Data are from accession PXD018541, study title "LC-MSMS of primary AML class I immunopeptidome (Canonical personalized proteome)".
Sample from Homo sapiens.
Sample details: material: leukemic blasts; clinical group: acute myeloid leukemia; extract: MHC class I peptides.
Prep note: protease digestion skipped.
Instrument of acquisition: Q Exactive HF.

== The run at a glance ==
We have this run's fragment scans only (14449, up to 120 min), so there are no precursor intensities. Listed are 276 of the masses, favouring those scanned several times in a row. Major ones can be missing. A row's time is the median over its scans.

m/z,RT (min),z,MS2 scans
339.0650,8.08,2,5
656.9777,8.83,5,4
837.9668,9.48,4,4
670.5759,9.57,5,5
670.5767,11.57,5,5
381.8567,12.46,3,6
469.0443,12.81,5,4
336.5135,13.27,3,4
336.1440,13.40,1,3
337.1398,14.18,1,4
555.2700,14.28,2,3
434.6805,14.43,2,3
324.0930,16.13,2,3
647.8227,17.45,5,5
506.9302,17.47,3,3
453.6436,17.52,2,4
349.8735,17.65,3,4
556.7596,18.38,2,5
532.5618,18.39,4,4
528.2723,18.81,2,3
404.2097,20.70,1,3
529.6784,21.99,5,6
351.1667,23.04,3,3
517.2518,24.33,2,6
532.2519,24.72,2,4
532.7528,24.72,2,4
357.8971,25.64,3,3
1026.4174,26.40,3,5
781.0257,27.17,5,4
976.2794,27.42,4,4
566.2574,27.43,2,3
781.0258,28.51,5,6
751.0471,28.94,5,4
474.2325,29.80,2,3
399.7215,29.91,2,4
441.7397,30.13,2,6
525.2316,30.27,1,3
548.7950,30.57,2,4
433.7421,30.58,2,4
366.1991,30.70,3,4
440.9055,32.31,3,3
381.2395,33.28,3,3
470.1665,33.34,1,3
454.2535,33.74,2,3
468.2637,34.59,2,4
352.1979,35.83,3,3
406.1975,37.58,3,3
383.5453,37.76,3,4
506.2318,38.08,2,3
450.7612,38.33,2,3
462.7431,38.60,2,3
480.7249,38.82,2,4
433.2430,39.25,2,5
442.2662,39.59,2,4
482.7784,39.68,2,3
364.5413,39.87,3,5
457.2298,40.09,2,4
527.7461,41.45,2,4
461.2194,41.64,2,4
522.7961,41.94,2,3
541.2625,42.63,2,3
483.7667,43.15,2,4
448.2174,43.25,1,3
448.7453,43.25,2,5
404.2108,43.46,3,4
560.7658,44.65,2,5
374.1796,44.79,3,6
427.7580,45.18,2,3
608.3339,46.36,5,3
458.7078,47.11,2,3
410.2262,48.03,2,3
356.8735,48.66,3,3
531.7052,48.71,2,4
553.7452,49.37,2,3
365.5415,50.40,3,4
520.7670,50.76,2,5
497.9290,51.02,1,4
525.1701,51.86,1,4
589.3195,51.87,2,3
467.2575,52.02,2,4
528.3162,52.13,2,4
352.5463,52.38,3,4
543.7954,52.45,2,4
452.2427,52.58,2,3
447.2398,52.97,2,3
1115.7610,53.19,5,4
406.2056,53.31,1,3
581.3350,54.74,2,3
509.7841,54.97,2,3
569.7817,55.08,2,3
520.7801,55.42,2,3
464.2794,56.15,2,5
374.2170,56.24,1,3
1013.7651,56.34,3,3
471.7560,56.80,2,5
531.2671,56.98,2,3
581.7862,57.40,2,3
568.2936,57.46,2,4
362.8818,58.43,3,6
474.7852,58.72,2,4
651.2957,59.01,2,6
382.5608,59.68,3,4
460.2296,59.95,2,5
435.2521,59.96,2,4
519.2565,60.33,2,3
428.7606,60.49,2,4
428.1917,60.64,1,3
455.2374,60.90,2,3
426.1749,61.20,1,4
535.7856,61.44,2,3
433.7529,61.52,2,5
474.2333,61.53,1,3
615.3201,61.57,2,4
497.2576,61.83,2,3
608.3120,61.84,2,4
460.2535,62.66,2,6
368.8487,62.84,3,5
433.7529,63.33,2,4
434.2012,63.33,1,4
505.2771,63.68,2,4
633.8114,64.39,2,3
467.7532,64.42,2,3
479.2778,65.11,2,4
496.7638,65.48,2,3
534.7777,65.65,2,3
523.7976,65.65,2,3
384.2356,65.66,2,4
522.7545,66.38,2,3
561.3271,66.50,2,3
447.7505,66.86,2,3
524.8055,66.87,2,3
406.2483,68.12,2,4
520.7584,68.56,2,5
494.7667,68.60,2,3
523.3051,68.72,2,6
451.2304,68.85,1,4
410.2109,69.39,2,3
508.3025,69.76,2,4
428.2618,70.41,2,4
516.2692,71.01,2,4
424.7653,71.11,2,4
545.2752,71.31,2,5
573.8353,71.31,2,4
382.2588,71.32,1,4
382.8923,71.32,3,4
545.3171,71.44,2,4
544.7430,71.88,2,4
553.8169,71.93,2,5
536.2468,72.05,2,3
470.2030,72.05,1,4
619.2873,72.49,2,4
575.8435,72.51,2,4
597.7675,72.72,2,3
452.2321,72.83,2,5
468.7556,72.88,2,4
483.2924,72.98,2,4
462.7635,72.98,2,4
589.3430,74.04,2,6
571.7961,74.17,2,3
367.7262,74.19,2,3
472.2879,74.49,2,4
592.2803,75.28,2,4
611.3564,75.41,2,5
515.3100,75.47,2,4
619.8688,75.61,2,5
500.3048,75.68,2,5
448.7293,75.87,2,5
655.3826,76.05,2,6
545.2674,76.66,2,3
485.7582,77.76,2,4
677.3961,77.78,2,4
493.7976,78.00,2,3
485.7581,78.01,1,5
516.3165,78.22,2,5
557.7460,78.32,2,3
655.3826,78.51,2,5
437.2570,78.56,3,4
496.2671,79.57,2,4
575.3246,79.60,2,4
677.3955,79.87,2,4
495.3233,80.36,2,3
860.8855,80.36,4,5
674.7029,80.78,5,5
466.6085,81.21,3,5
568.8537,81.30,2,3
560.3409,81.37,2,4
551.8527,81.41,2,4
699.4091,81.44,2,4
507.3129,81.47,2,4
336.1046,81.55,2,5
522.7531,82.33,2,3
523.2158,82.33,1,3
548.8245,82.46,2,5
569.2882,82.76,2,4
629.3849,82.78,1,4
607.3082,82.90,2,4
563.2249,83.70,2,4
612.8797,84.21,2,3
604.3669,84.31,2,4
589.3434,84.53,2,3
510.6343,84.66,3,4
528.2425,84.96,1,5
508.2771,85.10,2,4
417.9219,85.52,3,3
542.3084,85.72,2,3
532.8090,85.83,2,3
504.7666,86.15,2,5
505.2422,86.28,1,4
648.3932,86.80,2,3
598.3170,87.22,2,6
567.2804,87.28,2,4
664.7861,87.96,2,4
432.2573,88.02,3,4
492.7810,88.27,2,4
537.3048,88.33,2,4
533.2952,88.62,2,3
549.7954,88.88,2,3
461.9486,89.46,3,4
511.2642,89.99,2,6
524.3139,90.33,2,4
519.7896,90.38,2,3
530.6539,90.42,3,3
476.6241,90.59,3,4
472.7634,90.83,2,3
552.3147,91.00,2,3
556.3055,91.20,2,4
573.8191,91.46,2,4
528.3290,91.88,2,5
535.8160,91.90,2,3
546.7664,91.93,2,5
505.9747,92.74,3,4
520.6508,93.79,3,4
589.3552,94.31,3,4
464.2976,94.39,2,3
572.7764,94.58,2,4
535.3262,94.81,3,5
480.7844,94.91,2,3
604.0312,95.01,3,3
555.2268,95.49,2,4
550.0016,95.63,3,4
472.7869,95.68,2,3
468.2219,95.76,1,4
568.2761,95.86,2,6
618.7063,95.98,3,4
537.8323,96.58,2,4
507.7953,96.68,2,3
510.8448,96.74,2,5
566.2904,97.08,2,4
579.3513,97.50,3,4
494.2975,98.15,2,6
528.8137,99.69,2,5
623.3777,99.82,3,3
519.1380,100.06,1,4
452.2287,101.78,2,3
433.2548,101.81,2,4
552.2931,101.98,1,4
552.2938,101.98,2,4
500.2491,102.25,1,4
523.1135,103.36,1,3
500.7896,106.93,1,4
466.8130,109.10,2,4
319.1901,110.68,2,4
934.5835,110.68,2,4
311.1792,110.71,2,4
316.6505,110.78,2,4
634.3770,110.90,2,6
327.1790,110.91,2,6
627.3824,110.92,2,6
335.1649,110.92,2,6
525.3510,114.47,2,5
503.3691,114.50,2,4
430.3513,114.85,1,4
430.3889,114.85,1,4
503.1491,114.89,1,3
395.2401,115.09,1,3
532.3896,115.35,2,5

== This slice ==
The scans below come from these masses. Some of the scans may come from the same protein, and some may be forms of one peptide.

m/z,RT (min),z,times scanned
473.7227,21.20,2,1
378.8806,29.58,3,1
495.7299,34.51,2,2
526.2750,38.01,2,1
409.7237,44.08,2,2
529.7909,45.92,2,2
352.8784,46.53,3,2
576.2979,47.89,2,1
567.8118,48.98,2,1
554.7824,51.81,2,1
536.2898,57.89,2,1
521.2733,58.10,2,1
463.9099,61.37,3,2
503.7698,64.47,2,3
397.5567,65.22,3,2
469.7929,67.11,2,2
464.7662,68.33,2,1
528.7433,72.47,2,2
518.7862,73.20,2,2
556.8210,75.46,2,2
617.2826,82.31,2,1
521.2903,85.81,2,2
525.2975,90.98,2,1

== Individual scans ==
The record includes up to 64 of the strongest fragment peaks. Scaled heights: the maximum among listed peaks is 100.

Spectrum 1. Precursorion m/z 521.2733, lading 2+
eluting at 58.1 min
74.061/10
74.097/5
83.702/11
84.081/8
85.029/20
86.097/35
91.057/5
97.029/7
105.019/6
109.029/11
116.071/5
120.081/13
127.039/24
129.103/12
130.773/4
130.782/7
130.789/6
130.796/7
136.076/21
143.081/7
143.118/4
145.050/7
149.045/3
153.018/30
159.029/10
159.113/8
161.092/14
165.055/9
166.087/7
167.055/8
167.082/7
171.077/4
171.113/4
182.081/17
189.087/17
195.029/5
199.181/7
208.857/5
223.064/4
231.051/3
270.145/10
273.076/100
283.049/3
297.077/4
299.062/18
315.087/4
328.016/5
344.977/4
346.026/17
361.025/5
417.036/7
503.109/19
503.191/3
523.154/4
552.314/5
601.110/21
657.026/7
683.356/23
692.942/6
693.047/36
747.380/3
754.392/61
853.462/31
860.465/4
Likeliest peptide: TSVAMRTLY
Match probability: 0.99
Source protein: Placenta-specific gene 8 protein (PLAC8, Q9NZF1)
Fragment ions:
| m/z | ion |
|---|---|
| 74.061 | a1+ |
| 86.097 | immonium L/I |
| 136.076 | immonium Y |
| 161.092 | a2+ |
| 171.077 | b2-H2O+ |
| 182.081 | y1+ |
| 189.087 | b2+ |
| 270.145 | b3-H2O+ |
| 552.314 | y4+ |
| 683.356 | y5+ |
| 747.380 | b7+ |
| 754.392 | y6+ |
| 853.462 | y7+ |
| 860.465 | b8+ |

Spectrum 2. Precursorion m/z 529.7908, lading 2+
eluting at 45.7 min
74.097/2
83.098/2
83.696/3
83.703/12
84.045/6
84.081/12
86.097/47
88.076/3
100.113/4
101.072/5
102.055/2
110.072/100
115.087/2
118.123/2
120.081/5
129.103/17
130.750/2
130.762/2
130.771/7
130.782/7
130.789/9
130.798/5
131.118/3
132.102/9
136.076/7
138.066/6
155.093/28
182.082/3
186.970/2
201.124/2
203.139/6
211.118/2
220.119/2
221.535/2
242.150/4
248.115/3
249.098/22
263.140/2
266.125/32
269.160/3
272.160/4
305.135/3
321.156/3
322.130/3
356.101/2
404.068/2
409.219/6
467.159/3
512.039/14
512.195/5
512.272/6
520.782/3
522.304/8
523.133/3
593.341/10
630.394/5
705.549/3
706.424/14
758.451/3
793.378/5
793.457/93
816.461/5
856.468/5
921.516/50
Likeliest peptide: HQSLAIARY
Match probability: 0.99
Source protein: Hematopoietic prostaglandin D synthase (HPGDS, O60760)
Fragment ions:
| m/z | ion |
|---|---|
| 84.045 | immonium Q-NH3 |
| 86.097 | immonium L/I |
| 101.072 | immonium Q |
| 110.072 | immonium H |
| 136.076 | immonium Y |
| 182.082 | y1+ |
| 201.124 | internal-SL |
| 248.115 | b2-H2O+ |
| 249.098 | b2-NH3+ |
| 266.125 | b2+ |
| 272.160 | internal-SLA |
| 321.156 | y2-NH3+ |
| 409.219 | y3+ |
| 520.782 | p-H2O++ |
| 522.304 | y4+ |
| 593.341 | y5+ |
| 706.424 | y6+ |
| 793.457 | y7+ |
| 921.516 | y8+ |

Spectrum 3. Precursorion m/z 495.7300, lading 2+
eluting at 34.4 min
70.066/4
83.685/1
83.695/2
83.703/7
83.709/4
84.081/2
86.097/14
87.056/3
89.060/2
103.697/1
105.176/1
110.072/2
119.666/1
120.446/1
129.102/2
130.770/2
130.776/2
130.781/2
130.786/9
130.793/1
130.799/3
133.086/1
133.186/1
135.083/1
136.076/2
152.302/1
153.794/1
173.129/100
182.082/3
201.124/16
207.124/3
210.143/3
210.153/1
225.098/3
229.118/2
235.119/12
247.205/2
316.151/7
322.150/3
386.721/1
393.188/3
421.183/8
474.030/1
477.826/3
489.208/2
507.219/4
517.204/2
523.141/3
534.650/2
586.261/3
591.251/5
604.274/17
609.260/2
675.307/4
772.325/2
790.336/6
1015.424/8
Likeliest peptide: SLDAPHSTY
Match probability: 0.99
Source protein: Syntaxin-binding protein 2 (STXBP2, Q15833)
Fragment ions:
| m/z | ion |
|---|---|
| 70.066 | immonium P |
| 86.097 | immonium L/I |
| 110.072 | immonium H |
| 136.076 | immonium Y |
| 173.129 | a2+ |
| 182.082 | y1+ |
| 201.124 | b2+ |
| 207.124 | internal-PH-CO |
| 225.098 | internal-HS |
| 229.118 | internal-LD |
| 235.119 | internal-PH |
| 316.151 | b3+ |
| 322.150 | internal-PHS |
| 393.188 | internal-APHS |
| 421.183 | internal-DAPH |
| 489.208 | y4-H2O+ |
| 507.219 | y4+ |
| 586.261 | y5-H2O+ |
| 604.274 | y5+ |
| 675.307 | y6+ |
| 772.325 | y7-H2O+ |
| 790.336 | y7+ |

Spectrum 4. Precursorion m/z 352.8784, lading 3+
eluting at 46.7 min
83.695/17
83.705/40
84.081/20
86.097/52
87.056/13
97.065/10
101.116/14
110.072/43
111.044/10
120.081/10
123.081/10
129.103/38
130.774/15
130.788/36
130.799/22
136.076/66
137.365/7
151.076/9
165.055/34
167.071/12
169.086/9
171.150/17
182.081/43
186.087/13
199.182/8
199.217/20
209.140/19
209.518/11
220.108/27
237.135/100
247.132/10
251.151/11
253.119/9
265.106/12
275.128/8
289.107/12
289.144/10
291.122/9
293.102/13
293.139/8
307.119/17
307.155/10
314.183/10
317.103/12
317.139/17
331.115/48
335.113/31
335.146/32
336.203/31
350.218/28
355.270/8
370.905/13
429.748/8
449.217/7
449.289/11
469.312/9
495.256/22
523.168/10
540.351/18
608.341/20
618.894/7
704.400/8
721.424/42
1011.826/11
Likeliest peptide: VVHLIKNAY
Match probability: 0.99
Source protein: Integrin beta-2 (ITGB2, P05107)
Fragment ions:
| m/z | ion |
|---|---|
| 84.081 | immonium K-NH3 |
| 86.097 | immonium L/I |
| 87.056 | immonium N |
| 110.072 | immonium H |
| 136.076 | immonium Y |
| 171.150 | a2+ |
| 182.081 | y1+ |
| 253.119 | y2+ |
| 314.183 | internal-KNA |
| 336.203 | b3+ |
| 350.218 | internal-VHL |
| 355.270 | internal-LIK |
| 429.748 | y7++ |
| 449.289 | b4+ |
| 469.312 | internal-LIKN |
| 495.256 | y4+ |
| 608.341 | y5+ |
| 704.400 | y6-NH3+ |
| 721.424 | y6+ |

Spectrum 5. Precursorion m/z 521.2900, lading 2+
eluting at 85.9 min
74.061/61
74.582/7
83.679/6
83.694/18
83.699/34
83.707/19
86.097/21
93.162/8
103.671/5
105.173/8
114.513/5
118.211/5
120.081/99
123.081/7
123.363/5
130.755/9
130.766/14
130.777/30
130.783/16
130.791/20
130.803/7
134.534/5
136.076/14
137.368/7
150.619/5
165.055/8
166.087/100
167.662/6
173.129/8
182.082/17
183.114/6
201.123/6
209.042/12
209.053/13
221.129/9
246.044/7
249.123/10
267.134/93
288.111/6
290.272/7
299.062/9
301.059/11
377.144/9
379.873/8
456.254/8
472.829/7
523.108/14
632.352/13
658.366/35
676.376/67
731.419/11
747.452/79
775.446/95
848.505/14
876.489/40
Likeliest peptide: SIIHPQVTF
Match probability: 0.80
Lower-ranked matches: RLFGTTVTF 0.10
The evidence is split between these peptides.
Source protein: Guanylate cyclase soluble subunit beta-2 (GUCY1B2, O75343), if the peptide is right
Fragment ions (first sequence):
| m/z | ion |
|---|---|
| 74.061 | immonium T |
| 86.097 | immonium L/I |
| 120.081 | immonium F |
| 166.087 | y1+ |
| 173.129 | a2+ |
| 183.114 | b2-H2O+ |
| 201.123 | b2+ |
| 249.123 | y2-H2O+ |
| 267.134 | y2+ |
| 658.366 | b6-H2O+ |
| 676.376 | b6+ |
| 747.452 | a7+ |
| 775.446 | b7+ |
| 876.489 | b8+ |

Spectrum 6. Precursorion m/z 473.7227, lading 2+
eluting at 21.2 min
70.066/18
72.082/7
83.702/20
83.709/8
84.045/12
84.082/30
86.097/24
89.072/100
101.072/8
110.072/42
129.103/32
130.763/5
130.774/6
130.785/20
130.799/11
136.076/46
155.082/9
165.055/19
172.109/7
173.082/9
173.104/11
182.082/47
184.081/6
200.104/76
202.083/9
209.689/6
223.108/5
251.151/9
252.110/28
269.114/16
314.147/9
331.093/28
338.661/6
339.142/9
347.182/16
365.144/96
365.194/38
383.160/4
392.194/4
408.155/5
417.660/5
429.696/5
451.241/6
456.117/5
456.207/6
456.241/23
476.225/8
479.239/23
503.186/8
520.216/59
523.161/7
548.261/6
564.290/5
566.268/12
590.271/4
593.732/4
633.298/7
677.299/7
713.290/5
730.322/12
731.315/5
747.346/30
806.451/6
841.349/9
Likeliest peptide: AQNLHNSY
Match probability: 0.99
Source protein: Cyclin-G2 (CCNG2, Q16589)
Fragment ions:
| m/z | ion |
|---|---|
| 84.045 | immonium Q-NH3 |
| 86.097 | immonium L/I |
| 101.072 | immonium Q |
| 110.072 | immonium H |
| 136.076 | immonium Y |
| 172.109 | a2+ |
| 182.082 | y1+ |
| 200.104 | b2+ |
| 202.083 | internal-NS |
| 251.151 | internal-LH |
| 252.110 | internal-HN |
| 269.114 | y2+ |
| 314.147 | b3+ |
| 339.142 | internal-HNS |
| 365.144 | y3-H2O+ |
| 365.194 | internal-NLH |
| 383.160 | y3+ |
| 429.696 | y7-NH3++ |
| 479.239 | internal-NLHN |
| 503.186 | y4-NH3+ |
| 520.216 | y4+ |
| 564.290 | b5+ |
| 633.298 | y5+ |
| 730.322 | y6-NH3+ |
| 747.346 | y6+ |

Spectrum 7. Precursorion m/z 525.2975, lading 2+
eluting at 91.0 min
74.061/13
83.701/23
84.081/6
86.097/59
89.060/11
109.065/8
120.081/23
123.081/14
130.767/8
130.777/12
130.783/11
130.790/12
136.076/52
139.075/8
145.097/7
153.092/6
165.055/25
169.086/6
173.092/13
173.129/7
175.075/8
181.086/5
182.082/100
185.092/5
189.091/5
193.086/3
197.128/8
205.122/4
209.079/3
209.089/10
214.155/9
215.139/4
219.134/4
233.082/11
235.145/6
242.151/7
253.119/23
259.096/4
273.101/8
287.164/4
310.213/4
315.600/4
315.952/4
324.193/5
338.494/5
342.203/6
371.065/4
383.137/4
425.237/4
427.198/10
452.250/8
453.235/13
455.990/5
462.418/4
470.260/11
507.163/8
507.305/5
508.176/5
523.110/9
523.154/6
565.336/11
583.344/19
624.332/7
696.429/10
Likeliest peptide: QIVEILTAY
Match probability: 0.99
Source protein: MICOS complex subunit MIC60 (IMMT, Q16891)
Fragment ions:
| m/z | ion |
|---|---|
| 74.061 | immonium T |
| 86.097 | immonium L/I |
| 136.076 | immonium Y |
| 145.097 | internal-TA-CO |
| 173.092 | internal-TA |
| 182.082 | y1+ |
| 197.128 | internal-LT-H2O |
| 214.155 | a2+ |
| 215.139 | internal-LT |
| 242.151 | b2+ |
| 253.119 | y2+ |
| 324.193 | b3-NH3+ |
| 342.203 | internal-IVE |
| 452.250 | b4-H2O+ |
| 453.235 | b4-NH3+ |
| 470.260 | b4+ |
| 565.336 | b5-H2O+ |
| 583.344 | b5+ |
| 696.429 | b6+ |

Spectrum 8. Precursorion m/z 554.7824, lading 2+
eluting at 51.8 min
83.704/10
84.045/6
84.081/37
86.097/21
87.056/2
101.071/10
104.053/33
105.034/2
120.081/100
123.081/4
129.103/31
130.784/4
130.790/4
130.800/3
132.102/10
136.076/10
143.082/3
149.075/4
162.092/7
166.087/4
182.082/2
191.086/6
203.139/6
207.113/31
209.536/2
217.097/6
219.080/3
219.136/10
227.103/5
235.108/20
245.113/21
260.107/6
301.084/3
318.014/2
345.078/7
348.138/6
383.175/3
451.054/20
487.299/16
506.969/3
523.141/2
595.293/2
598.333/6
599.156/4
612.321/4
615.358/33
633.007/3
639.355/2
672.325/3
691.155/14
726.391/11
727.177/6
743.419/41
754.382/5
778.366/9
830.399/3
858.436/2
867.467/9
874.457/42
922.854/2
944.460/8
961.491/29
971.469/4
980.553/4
Likeliest peptide: FSMQQRQAL
Match probability: 0.99
Source protein: Myeloperoxidase (MPO, P05164)
Fragment ions:
| m/z | ion |
|---|---|
| 84.045 | immonium Q-NH3 |
| 86.097 | immonium L/I |
| 101.071 | immonium Q |
| 104.053 | immonium M |
| 120.081 | immonium F |
| 132.102 | y1+ |
| 191.086 | internal-SM-CO |
| 203.139 | y2+ |
| 207.113 | a2+ |
| 217.097 | b2-H2O+ |
| 219.080 | internal-SM |
| 235.108 | b2+ |
| 260.107 | internal-MQ |
| 348.138 | b3-H2O+ |
| 487.299 | y4+ |
| 598.333 | y5-NH3+ |
| 615.358 | y5+ |
| 726.391 | y6-NH3+ |
| 743.419 | y6+ |
| 778.366 | b6+ |
| 874.457 | y7+ |
| 944.460 | y8-NH3+ |
| 961.491 | y8+ |

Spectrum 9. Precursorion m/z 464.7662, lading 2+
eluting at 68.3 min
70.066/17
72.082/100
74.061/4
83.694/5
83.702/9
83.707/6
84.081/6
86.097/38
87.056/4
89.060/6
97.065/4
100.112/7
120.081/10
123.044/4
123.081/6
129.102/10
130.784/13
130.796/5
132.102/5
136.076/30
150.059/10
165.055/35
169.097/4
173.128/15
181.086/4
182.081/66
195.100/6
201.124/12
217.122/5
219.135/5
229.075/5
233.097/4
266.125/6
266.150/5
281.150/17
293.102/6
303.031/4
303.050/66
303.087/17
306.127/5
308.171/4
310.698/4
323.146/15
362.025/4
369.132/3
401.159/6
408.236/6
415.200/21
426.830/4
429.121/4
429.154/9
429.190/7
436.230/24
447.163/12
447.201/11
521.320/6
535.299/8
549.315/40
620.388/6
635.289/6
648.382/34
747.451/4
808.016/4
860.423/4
Likeliest peptide: GAHGIIVVY
Match probability: 0.99
Source protein: Ras-related protein Rab-1A (RAB1A, P62820) (or a close relative)
Fragment ions:
| m/z | ion |
|---|---|
| 72.082 | immonium V |
| 86.097 | immonium L/I |
| 136.076 | immonium Y |
| 182.081 | y1+ |
| 266.125 | b3+ |
| 281.150 | y2+ |
| 308.171 | internal-HGI |
| 323.146 | b4+ |
| 408.236 | a5+ |
| 436.230 | b5+ |
| 521.320 | a6+ |
| 549.315 | b6+ |
| 620.388 | a7+ |
| 648.382 | b7+ |
| 747.451 | b8+ |

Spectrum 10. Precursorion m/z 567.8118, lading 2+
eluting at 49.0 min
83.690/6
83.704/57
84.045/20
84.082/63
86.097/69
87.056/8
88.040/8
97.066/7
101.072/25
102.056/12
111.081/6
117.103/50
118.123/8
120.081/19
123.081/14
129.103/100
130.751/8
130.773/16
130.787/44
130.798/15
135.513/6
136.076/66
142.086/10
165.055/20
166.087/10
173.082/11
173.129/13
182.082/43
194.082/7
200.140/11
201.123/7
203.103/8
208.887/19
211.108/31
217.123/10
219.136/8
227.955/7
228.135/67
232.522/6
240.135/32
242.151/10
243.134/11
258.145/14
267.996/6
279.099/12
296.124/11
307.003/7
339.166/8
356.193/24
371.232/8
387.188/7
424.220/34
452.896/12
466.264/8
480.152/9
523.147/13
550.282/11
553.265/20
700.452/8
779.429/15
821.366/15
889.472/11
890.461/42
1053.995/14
Likeliest peptide: VQQLLEKNY
Match probability: 0.99
Source protein: Dimethyladenosine transferase (DIMT1, Q9UNQ2)
Fragment ions:
| m/z | ion |
|---|---|
| 84.045 | immonium E-H2O |
| 84.082 | immonium K-NH3 |
| 86.097 | immonium L/I |
| 87.056 | immonium N |
| 101.072 | immonium Q |
| 102.056 | immonium E |
| 136.076 | immonium Y |
| 182.082 | y1+ |
| 200.140 | a2+ |
| 211.108 | b2-NH3+ |
| 228.135 | b2+ |
| 279.099 | y2-NH3+ |
| 296.124 | y2+ |
| 339.166 | b3-NH3+ |
| 356.193 | b3+ |
| 371.232 | internal-LEK |
| 424.220 | y3+ |
| 553.265 | y4+ |
| 779.429 | y6+ |
| 889.472 | y7-H2O+ |
| 890.461 | y7-NH3+ |

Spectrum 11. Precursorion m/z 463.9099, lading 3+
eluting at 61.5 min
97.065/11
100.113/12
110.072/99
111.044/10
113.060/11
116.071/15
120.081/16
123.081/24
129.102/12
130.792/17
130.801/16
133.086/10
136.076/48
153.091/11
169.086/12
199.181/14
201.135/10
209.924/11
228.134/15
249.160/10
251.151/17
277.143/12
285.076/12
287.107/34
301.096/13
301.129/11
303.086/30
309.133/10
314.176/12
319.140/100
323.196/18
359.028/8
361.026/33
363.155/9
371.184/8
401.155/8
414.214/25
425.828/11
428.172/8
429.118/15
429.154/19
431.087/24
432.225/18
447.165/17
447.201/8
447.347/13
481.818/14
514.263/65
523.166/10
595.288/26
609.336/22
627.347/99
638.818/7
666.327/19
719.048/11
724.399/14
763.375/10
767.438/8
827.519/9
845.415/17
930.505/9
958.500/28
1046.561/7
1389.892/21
Likeliest peptide: ILREDPAYLHY
Match probability: 0.99
Source protein: Pleckstrin (PLEK, P08567)
Fragment ions:
| m/z | ion |
|---|---|
| 110.072 | immonium H |
| 136.076 | immonium Y |
| 199.181 | a2+ |
| 251.151 | internal-LH |
| 301.129 | y2-H2O+ |
| 314.176 | b5++ |
| 319.140 | y2+ |
| 414.214 | y3-H2O+ |
| 432.225 | y3+ |
| 514.263 | internal-LRED |
| 595.288 | y4+ |
| 609.336 | b5-H2O+ |
| 627.347 | b5+ |
| 638.818 | y10++ |
| 666.327 | y5+ |
| 724.399 | b6+ |
| 763.375 | y6+ |
| 930.505 | a8+ |
| 958.500 | b8+ |

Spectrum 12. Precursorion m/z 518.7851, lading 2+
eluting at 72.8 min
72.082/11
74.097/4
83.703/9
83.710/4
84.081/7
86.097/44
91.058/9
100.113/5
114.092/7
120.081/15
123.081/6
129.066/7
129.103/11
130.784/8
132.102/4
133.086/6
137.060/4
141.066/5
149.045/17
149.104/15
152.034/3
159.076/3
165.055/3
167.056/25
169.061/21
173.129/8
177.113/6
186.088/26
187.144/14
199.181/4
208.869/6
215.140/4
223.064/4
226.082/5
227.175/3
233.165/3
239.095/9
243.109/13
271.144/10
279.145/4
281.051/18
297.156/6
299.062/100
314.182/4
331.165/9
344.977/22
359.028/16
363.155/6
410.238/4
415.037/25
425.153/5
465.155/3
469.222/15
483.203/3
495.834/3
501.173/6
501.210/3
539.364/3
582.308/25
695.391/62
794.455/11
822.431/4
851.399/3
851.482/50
Likeliest peptide: GQGVLIRMY
Match probability: 0.99
Source protein: Nck-associated protein 1-like (NCKAP1L, P55160)
Fragment ions:
| m/z | ion |
|---|---|
| 72.082 | immonium V |
| 86.097 | immonium L/I |
| 169.061 | b2-NH3+ |
| 186.088 | b2+ |
| 226.082 | b3-NH3+ |
| 243.109 | b3+ |
| 469.222 | y3+ |
| 582.308 | y4+ |
| 695.391 | y5+ |
| 794.455 | y6+ |
| 851.482 | y7+ |

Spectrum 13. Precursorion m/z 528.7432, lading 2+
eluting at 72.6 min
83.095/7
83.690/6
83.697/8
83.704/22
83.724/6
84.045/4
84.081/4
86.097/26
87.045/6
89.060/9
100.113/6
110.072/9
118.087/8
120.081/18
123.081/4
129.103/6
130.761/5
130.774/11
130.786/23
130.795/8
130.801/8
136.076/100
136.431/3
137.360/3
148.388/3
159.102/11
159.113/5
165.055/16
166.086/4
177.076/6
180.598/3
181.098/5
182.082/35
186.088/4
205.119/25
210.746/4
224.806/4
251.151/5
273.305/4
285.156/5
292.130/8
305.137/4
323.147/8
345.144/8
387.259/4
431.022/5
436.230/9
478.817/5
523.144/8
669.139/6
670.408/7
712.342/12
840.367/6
Likeliest peptide: GQHLFEYY
Match probability: 0.99
Source protein: Galectin-9 (LGALS9, O00182)
Fragment ions:
| m/z | ion |
|---|---|
| 84.045 | immonium E-H2O |
| 86.097 | immonium L/I |
| 110.072 | immonium H |
| 120.081 | immonium F |
| 136.076 | immonium Y |
| 182.082 | y1+ |
| 186.088 | b2+ |
| 251.151 | internal-HL |
| 305.137 | b3-H2O+ |
| 323.147 | b3+ |
| 345.144 | y2+ |
| 436.230 | b4+ |
| 712.342 | b6+ |

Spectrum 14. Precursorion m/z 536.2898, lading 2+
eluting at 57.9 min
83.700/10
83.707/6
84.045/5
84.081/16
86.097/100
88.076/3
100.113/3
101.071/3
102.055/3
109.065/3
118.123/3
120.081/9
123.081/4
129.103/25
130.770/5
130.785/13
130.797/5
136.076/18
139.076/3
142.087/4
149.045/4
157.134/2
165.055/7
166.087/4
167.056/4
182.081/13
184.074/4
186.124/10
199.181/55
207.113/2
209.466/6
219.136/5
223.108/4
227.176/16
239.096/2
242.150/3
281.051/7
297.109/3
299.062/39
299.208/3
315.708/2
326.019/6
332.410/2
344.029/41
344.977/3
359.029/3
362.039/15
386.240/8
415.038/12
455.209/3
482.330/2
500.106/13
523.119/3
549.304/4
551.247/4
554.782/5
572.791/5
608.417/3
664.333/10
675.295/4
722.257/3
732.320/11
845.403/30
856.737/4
Likeliest peptide: IIIGKSYDY
Match probability: 0.99
Source protein: Serine/threonine-protein kinase PRP4 homolog (PRP4K, Q13523)
Fragment ions:
| m/z | ion |
|---|---|
| 84.081 | immonium K-NH3 |
| 86.097 | immonium L/I |
| 136.076 | immonium Y |
| 182.081 | y1+ |
| 199.181 | a2+ |
| 227.176 | b2+ |
| 297.109 | y2+ |
| 299.208 | internal-IGK |
| 386.240 | internal-IGKS |
| 675.295 | y5+ |
| 732.320 | y6+ |
| 845.403 | y7+ |

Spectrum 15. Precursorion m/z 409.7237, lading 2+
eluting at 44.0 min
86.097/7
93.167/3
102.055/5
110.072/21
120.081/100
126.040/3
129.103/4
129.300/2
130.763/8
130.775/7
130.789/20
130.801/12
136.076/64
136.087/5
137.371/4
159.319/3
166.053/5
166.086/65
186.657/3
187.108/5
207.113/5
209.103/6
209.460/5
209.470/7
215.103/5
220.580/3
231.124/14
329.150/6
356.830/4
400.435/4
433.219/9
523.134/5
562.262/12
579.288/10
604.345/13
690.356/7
Likeliest peptide: no confident match

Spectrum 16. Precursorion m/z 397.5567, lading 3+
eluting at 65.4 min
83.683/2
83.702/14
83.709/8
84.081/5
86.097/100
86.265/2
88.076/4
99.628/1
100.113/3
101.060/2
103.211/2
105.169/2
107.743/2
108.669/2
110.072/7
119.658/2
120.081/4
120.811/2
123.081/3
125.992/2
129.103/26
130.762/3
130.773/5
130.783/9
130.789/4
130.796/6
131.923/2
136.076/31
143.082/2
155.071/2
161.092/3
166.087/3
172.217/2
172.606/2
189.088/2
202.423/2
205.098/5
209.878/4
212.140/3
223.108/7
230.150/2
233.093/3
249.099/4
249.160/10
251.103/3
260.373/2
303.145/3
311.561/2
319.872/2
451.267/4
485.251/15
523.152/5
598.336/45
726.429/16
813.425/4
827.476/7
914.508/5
Likeliest peptide: IYSTKLYRF
Match probability: 0.99
Source protein: BTB/POZ domain-containing protein 10 (BTBD10, Q9BSF8)
Fragment ions:
| m/z | ion |
|---|---|
| 84.081 | immonium K-NH3 |
| 86.097 | immonium L/I |
| 120.081 | immonium F |
| 136.076 | immonium Y |
| 161.092 | internal-ST-CO |
| 166.087 | y1+ |
| 189.088 | internal-ST |
| 212.140 | internal-TK-H2O |
| 223.108 | internal-YS-CO |
| 230.150 | internal-TK |
| 233.093 | internal-YS-H2O |
| 249.160 | a2+ |
| 251.103 | internal-YS |
| 485.251 | y3+ |
| 598.336 | y4+ |
| 726.429 | y5+ |
| 827.476 | y6+ |
| 914.508 | y7+ |

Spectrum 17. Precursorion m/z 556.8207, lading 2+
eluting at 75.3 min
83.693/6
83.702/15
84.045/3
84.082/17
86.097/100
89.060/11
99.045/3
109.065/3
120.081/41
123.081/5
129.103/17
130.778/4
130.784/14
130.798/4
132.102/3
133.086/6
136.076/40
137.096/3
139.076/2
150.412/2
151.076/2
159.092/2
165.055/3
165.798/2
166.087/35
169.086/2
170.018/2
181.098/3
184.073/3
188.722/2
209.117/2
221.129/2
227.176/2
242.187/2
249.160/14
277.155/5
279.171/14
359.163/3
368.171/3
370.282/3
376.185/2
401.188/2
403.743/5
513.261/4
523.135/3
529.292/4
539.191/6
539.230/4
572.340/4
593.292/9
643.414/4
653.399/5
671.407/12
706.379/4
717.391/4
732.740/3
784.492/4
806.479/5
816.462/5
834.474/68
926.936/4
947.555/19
Likeliest peptide: KLKDSVYIF
Match probability: 0.99
Source protein: General transcription factor 3C polypeptide 5 (GTF3C5, Q9Y5Q8)
Fragment ions:
| m/z | ion |
|---|---|
| 84.082 | immonium K-NH3 |
| 86.097 | immonium L/I |
| 120.081 | immonium F |
| 136.076 | immonium Y |
| 166.087 | y1+ |
| 242.187 | b2+ |
| 249.160 | internal-YI-CO |
| 277.155 | internal-YI |
| 279.171 | y2+ |
| 370.282 | b3+ |
| 572.340 | b5+ |
| 643.414 | a6+ |
| 653.399 | b6-H2O+ |
| 671.407 | b6+ |
| 806.479 | a7+ |
| 816.462 | b7-H2O+ |
| 834.474 | b7+ |
| 947.555 | b8+ |

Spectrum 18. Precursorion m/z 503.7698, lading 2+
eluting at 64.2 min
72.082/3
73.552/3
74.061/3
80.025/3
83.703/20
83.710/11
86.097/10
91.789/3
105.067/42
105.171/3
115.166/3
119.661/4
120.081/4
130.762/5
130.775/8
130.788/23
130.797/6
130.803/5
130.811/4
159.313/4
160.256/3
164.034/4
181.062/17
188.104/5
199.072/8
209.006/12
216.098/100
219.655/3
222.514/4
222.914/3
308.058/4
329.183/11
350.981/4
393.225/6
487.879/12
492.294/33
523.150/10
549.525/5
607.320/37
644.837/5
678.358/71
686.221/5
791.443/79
Likeliest peptide: SQIADVARF
Match probability: 0.99
Source protein: U5 small nuclear ribonucleoprotein 200 kDa helicase (SNRNP200, O75643)
Fragment ions:
| m/z | ion |
|---|---|
| 72.082 | immonium V |
| 86.097 | immonium L/I |
| 120.081 | immonium F |
| 188.104 | a2+ |
| 199.072 | b2-NH3+ |
| 216.098 | b2+ |
| 329.183 | b3+ |
| 393.225 | y3+ |
| 492.294 | y4+ |
| 607.320 | y5+ |
| 678.358 | y6+ |
| 791.443 | y7+ |

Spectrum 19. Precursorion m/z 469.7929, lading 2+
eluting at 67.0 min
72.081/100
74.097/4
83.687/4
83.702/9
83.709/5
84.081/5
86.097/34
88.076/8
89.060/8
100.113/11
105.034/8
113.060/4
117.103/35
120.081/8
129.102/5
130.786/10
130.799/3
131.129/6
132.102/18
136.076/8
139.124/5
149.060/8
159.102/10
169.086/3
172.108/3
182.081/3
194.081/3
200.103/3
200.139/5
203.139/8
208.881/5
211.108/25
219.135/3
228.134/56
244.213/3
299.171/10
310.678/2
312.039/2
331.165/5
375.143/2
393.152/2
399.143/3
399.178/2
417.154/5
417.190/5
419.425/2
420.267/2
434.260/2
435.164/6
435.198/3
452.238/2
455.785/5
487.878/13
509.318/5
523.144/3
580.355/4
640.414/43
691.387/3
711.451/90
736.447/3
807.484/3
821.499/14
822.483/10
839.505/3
Likeliest peptide: VQAPRLAAL
Match probability: 0.99
Source protein: Chondroitin sulfate glucuronyltransferase (CHPF2, Q9P2E5)
Fragment ions:
| m/z | ion |
|---|---|
| 72.081 | immonium V |
| 86.097 | immonium L/I |
| 132.102 | y1+ |
| 172.108 | internal-QA-CO |
| 200.103 | internal-QA |
| 200.139 | a2+ |
| 203.139 | y2+ |
| 211.108 | b2-NH3+ |
| 228.134 | b2+ |
| 299.171 | b3+ |
| 509.318 | internal-PRLAA |
| 640.414 | y6+ |
| 711.451 | y7+ |
| 736.447 | b7+ |
| 807.484 | b8+ |
| 822.483 | y8-NH3+ |
| 839.505 | y8+ |

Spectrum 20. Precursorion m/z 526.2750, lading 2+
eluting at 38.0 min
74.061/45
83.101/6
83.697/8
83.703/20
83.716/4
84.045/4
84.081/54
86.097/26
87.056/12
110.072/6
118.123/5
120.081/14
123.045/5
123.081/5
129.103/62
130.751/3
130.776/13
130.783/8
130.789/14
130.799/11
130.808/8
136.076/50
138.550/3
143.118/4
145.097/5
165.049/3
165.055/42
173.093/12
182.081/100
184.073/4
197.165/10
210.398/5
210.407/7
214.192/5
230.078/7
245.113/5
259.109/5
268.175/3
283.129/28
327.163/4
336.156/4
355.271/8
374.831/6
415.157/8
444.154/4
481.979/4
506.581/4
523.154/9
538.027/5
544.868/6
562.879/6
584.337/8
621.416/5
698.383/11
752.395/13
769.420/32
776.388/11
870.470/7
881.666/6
Likeliest peptide: KIINDNATY
Match probability: 0.99
Source protein: Nucleolar protein 56 (NOP56, O00567)
Fragment ions:
| m/z | ion |
|---|---|
| 74.061 | immonium T |
| 84.081 | immonium K-NH3 |
| 86.097 | immonium L/I |
| 87.056 | immonium N |
| 136.076 | immonium Y |
| 182.081 | y1+ |
| 214.192 | a2+ |
| 283.129 | y2+ |
| 336.156 | y3-H2O+ |
| 355.271 | b3+ |
| 415.157 | internal-NDNA |
| 584.337 | b5+ |
| 698.383 | b6+ |
| 752.395 | b7-NH3+ |
| 769.420 | b7+ |
| 870.470 | b8+ |

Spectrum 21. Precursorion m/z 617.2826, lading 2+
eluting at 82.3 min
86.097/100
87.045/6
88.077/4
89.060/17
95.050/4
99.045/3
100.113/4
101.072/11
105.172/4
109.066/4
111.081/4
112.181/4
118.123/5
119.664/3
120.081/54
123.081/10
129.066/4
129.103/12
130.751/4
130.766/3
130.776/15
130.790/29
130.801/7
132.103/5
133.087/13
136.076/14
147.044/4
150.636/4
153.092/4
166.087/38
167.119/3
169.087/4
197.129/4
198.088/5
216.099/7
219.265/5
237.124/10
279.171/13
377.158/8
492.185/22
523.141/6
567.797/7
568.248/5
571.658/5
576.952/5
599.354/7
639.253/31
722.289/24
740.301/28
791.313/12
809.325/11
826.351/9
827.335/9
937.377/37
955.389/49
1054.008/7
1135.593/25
Likeliest peptide: (-17.03)-QQHDFTSQIF
Match probability: 0.99
Source protein: Transducin-like enhancer protein 3 (TLE3, Q04726) (or a close relative)
Fragment ions:
| m/z | ion |
|---|---|
| 86.097 | immonium L/I |
| 101.072 | immonium Q |
| 120.081 | immonium F |
| 166.087 | y1+ |
| 198.088 | internal-SQ-H2O |
| 216.099 | internal-SQ |
| 279.171 | y2+ |
| 377.158 | b3+ |
| 492.185 | b4+ |
| 639.253 | b5+ |
| 722.289 | b6-H2O+ |
| 740.301 | b6+ |
| 809.325 | b7-H2O+ |
| 827.335 | b7+ |
| 937.377 | b8-H2O+ |
| 955.389 | b8+ |

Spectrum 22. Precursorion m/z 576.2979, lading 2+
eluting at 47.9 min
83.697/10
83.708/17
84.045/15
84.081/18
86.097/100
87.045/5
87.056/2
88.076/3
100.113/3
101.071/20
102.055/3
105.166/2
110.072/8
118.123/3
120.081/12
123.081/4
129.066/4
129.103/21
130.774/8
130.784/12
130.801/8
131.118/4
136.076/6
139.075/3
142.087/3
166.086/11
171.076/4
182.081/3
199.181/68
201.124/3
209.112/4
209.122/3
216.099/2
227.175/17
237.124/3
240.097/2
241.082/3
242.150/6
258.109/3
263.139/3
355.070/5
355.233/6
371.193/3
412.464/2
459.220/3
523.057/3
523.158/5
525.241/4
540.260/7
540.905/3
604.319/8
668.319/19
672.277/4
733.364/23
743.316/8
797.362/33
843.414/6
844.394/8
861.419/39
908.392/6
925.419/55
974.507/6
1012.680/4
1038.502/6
Likeliest peptide: ILQEQRM(+15.99)AF
Match probability: 0.99
Source protein: E3 ubiquitin-protein ligase TRIM13 (TRIM13, O60858)
Fragment ions:
| m/z | ion |
|---|---|
| 84.045 | immonium E-H2O |
| 86.097 | immonium L/I |
| 101.071 | immonium Q |
| 102.055 | immonium E |
| 120.081 | immonium F |
| 166.086 | y1+ |
| 199.181 | a2+ |
| 227.175 | b2+ |
| 237.124 | y2+ |
| 240.097 | internal-QE-H2O |
| 242.150 | internal-LQ |
| 258.109 | internal-QE |
| 355.233 | b3+ |
| 371.193 | internal-LQE |
| 540.260 | y4+ |
| 604.319 | y5-CH4SO+ |
| 668.319 | y5+ |
| 733.364 | y6-CH4SO+ |
| 797.362 | y6+ |
| 861.419 | y7-CH4SO+ |
| 908.392 | y7-NH3+ |
| 925.419 | y7+ |
| 974.507 | y8-CH4SO+ |
| 1038.502 | y8+ |

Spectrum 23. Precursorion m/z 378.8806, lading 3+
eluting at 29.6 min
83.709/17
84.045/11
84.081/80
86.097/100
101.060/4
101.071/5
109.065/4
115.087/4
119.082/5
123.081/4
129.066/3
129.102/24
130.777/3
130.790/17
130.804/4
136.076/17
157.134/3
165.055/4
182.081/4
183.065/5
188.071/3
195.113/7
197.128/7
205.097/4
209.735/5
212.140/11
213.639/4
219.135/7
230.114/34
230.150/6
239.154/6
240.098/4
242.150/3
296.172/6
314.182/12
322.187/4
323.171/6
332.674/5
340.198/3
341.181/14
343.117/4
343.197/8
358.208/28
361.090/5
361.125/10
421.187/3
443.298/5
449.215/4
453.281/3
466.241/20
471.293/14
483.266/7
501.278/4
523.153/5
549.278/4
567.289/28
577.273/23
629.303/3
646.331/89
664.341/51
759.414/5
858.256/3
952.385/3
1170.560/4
Likeliest peptide: KTQIPTQRY
Match probability: 0.99
Source protein: Proteasome subunit alpha type-1 (PSMA1, P25786)
Fragment ions:
| m/z | ion |
|---|---|
| 84.045 | immonium Q-NH3 |
| 84.081 | immonium K-NH3 |
| 86.097 | immonium L/I |
| 101.071 | immonium Q |
| 136.076 | immonium Y |
| 182.081 | y1+ |
| 212.140 | b2-H2O+ |
| 230.114 | internal-TQ |
| 230.150 | b2+ |
| 242.150 | internal-QI |
| 332.674 | y5++ |
| 340.198 | b3-H2O+ |
| 341.181 | b3-NH3+ |
| 343.197 | internal-TQI |
| 358.208 | b3+ |
| 443.298 | a4+ |
| 449.215 | y3-NH3+ |
| 453.281 | b4-H2O+ |
| 466.241 | y3+ |
| 471.293 | b4+ |
| 483.266 | internal-PTQR |
| 549.278 | y4-H2O+ |
| 567.289 | y4+ |
| 646.331 | y5-H2O+ |
| 664.341 | y5+ |
| 759.414 | y6-H2O+ |

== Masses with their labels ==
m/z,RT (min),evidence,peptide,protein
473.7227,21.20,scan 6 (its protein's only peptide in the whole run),AQNLHNSY,CCNG2 (rests on one peptide)
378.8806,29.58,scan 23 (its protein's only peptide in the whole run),KTQIPTQRY,PSMA1 (rests on one peptide)
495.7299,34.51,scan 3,SLDAPHSTY,STXBP2
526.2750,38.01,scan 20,KIINDNATY,NOP56
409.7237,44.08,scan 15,unlabelled,-
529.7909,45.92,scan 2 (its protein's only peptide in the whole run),HQSLAIARY,HPGDS (rests on one peptide)
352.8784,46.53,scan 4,VVHLIKNAY,ITGB2
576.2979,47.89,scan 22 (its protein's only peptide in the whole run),ILQEQRM(+15.99)AF,TRIM13 (rests on one peptide)
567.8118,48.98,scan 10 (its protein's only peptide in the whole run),VQQLLEKNY,DIMT1 (rests on one peptide)
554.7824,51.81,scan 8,FSMQQRQAL,MPO
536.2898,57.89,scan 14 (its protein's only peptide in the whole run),IIIGKSYDY,PRP4K (rests on one peptide)
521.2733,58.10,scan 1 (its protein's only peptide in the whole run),TSVAMRTLY,PLAC8 (rests on one peptide)
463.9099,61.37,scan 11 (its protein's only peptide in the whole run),ILREDPAYLHY,PLEK (rests on one peptide)
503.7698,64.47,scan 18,SQIADVARF,SNRNP200
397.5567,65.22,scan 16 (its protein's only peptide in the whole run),IYSTKLYRF,BTBD10 (rests on one peptide)
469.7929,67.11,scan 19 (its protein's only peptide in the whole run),VQAPRLAAL,CHPF2 (rests on one peptide)
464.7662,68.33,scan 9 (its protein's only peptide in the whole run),GAHGIIVVY,RAB1A (or a close relative) (rests on one peptide)
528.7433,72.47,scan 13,GQHLFEYY,LGALS9
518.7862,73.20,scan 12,GQGVLIRMY,NCKAP1L
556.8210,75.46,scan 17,KLKDSVYIF,GTF3C5
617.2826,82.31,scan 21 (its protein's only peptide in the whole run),(-17.03)-QQHDFTSQIF,TLE3 (or a close relative) (rests on one peptide)
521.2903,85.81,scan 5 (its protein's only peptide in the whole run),SIIHPQVTF (uncertain),"GUCY1B2, if the peptide is right (rests on one peptide)"
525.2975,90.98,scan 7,QIVEILTAY,IMMT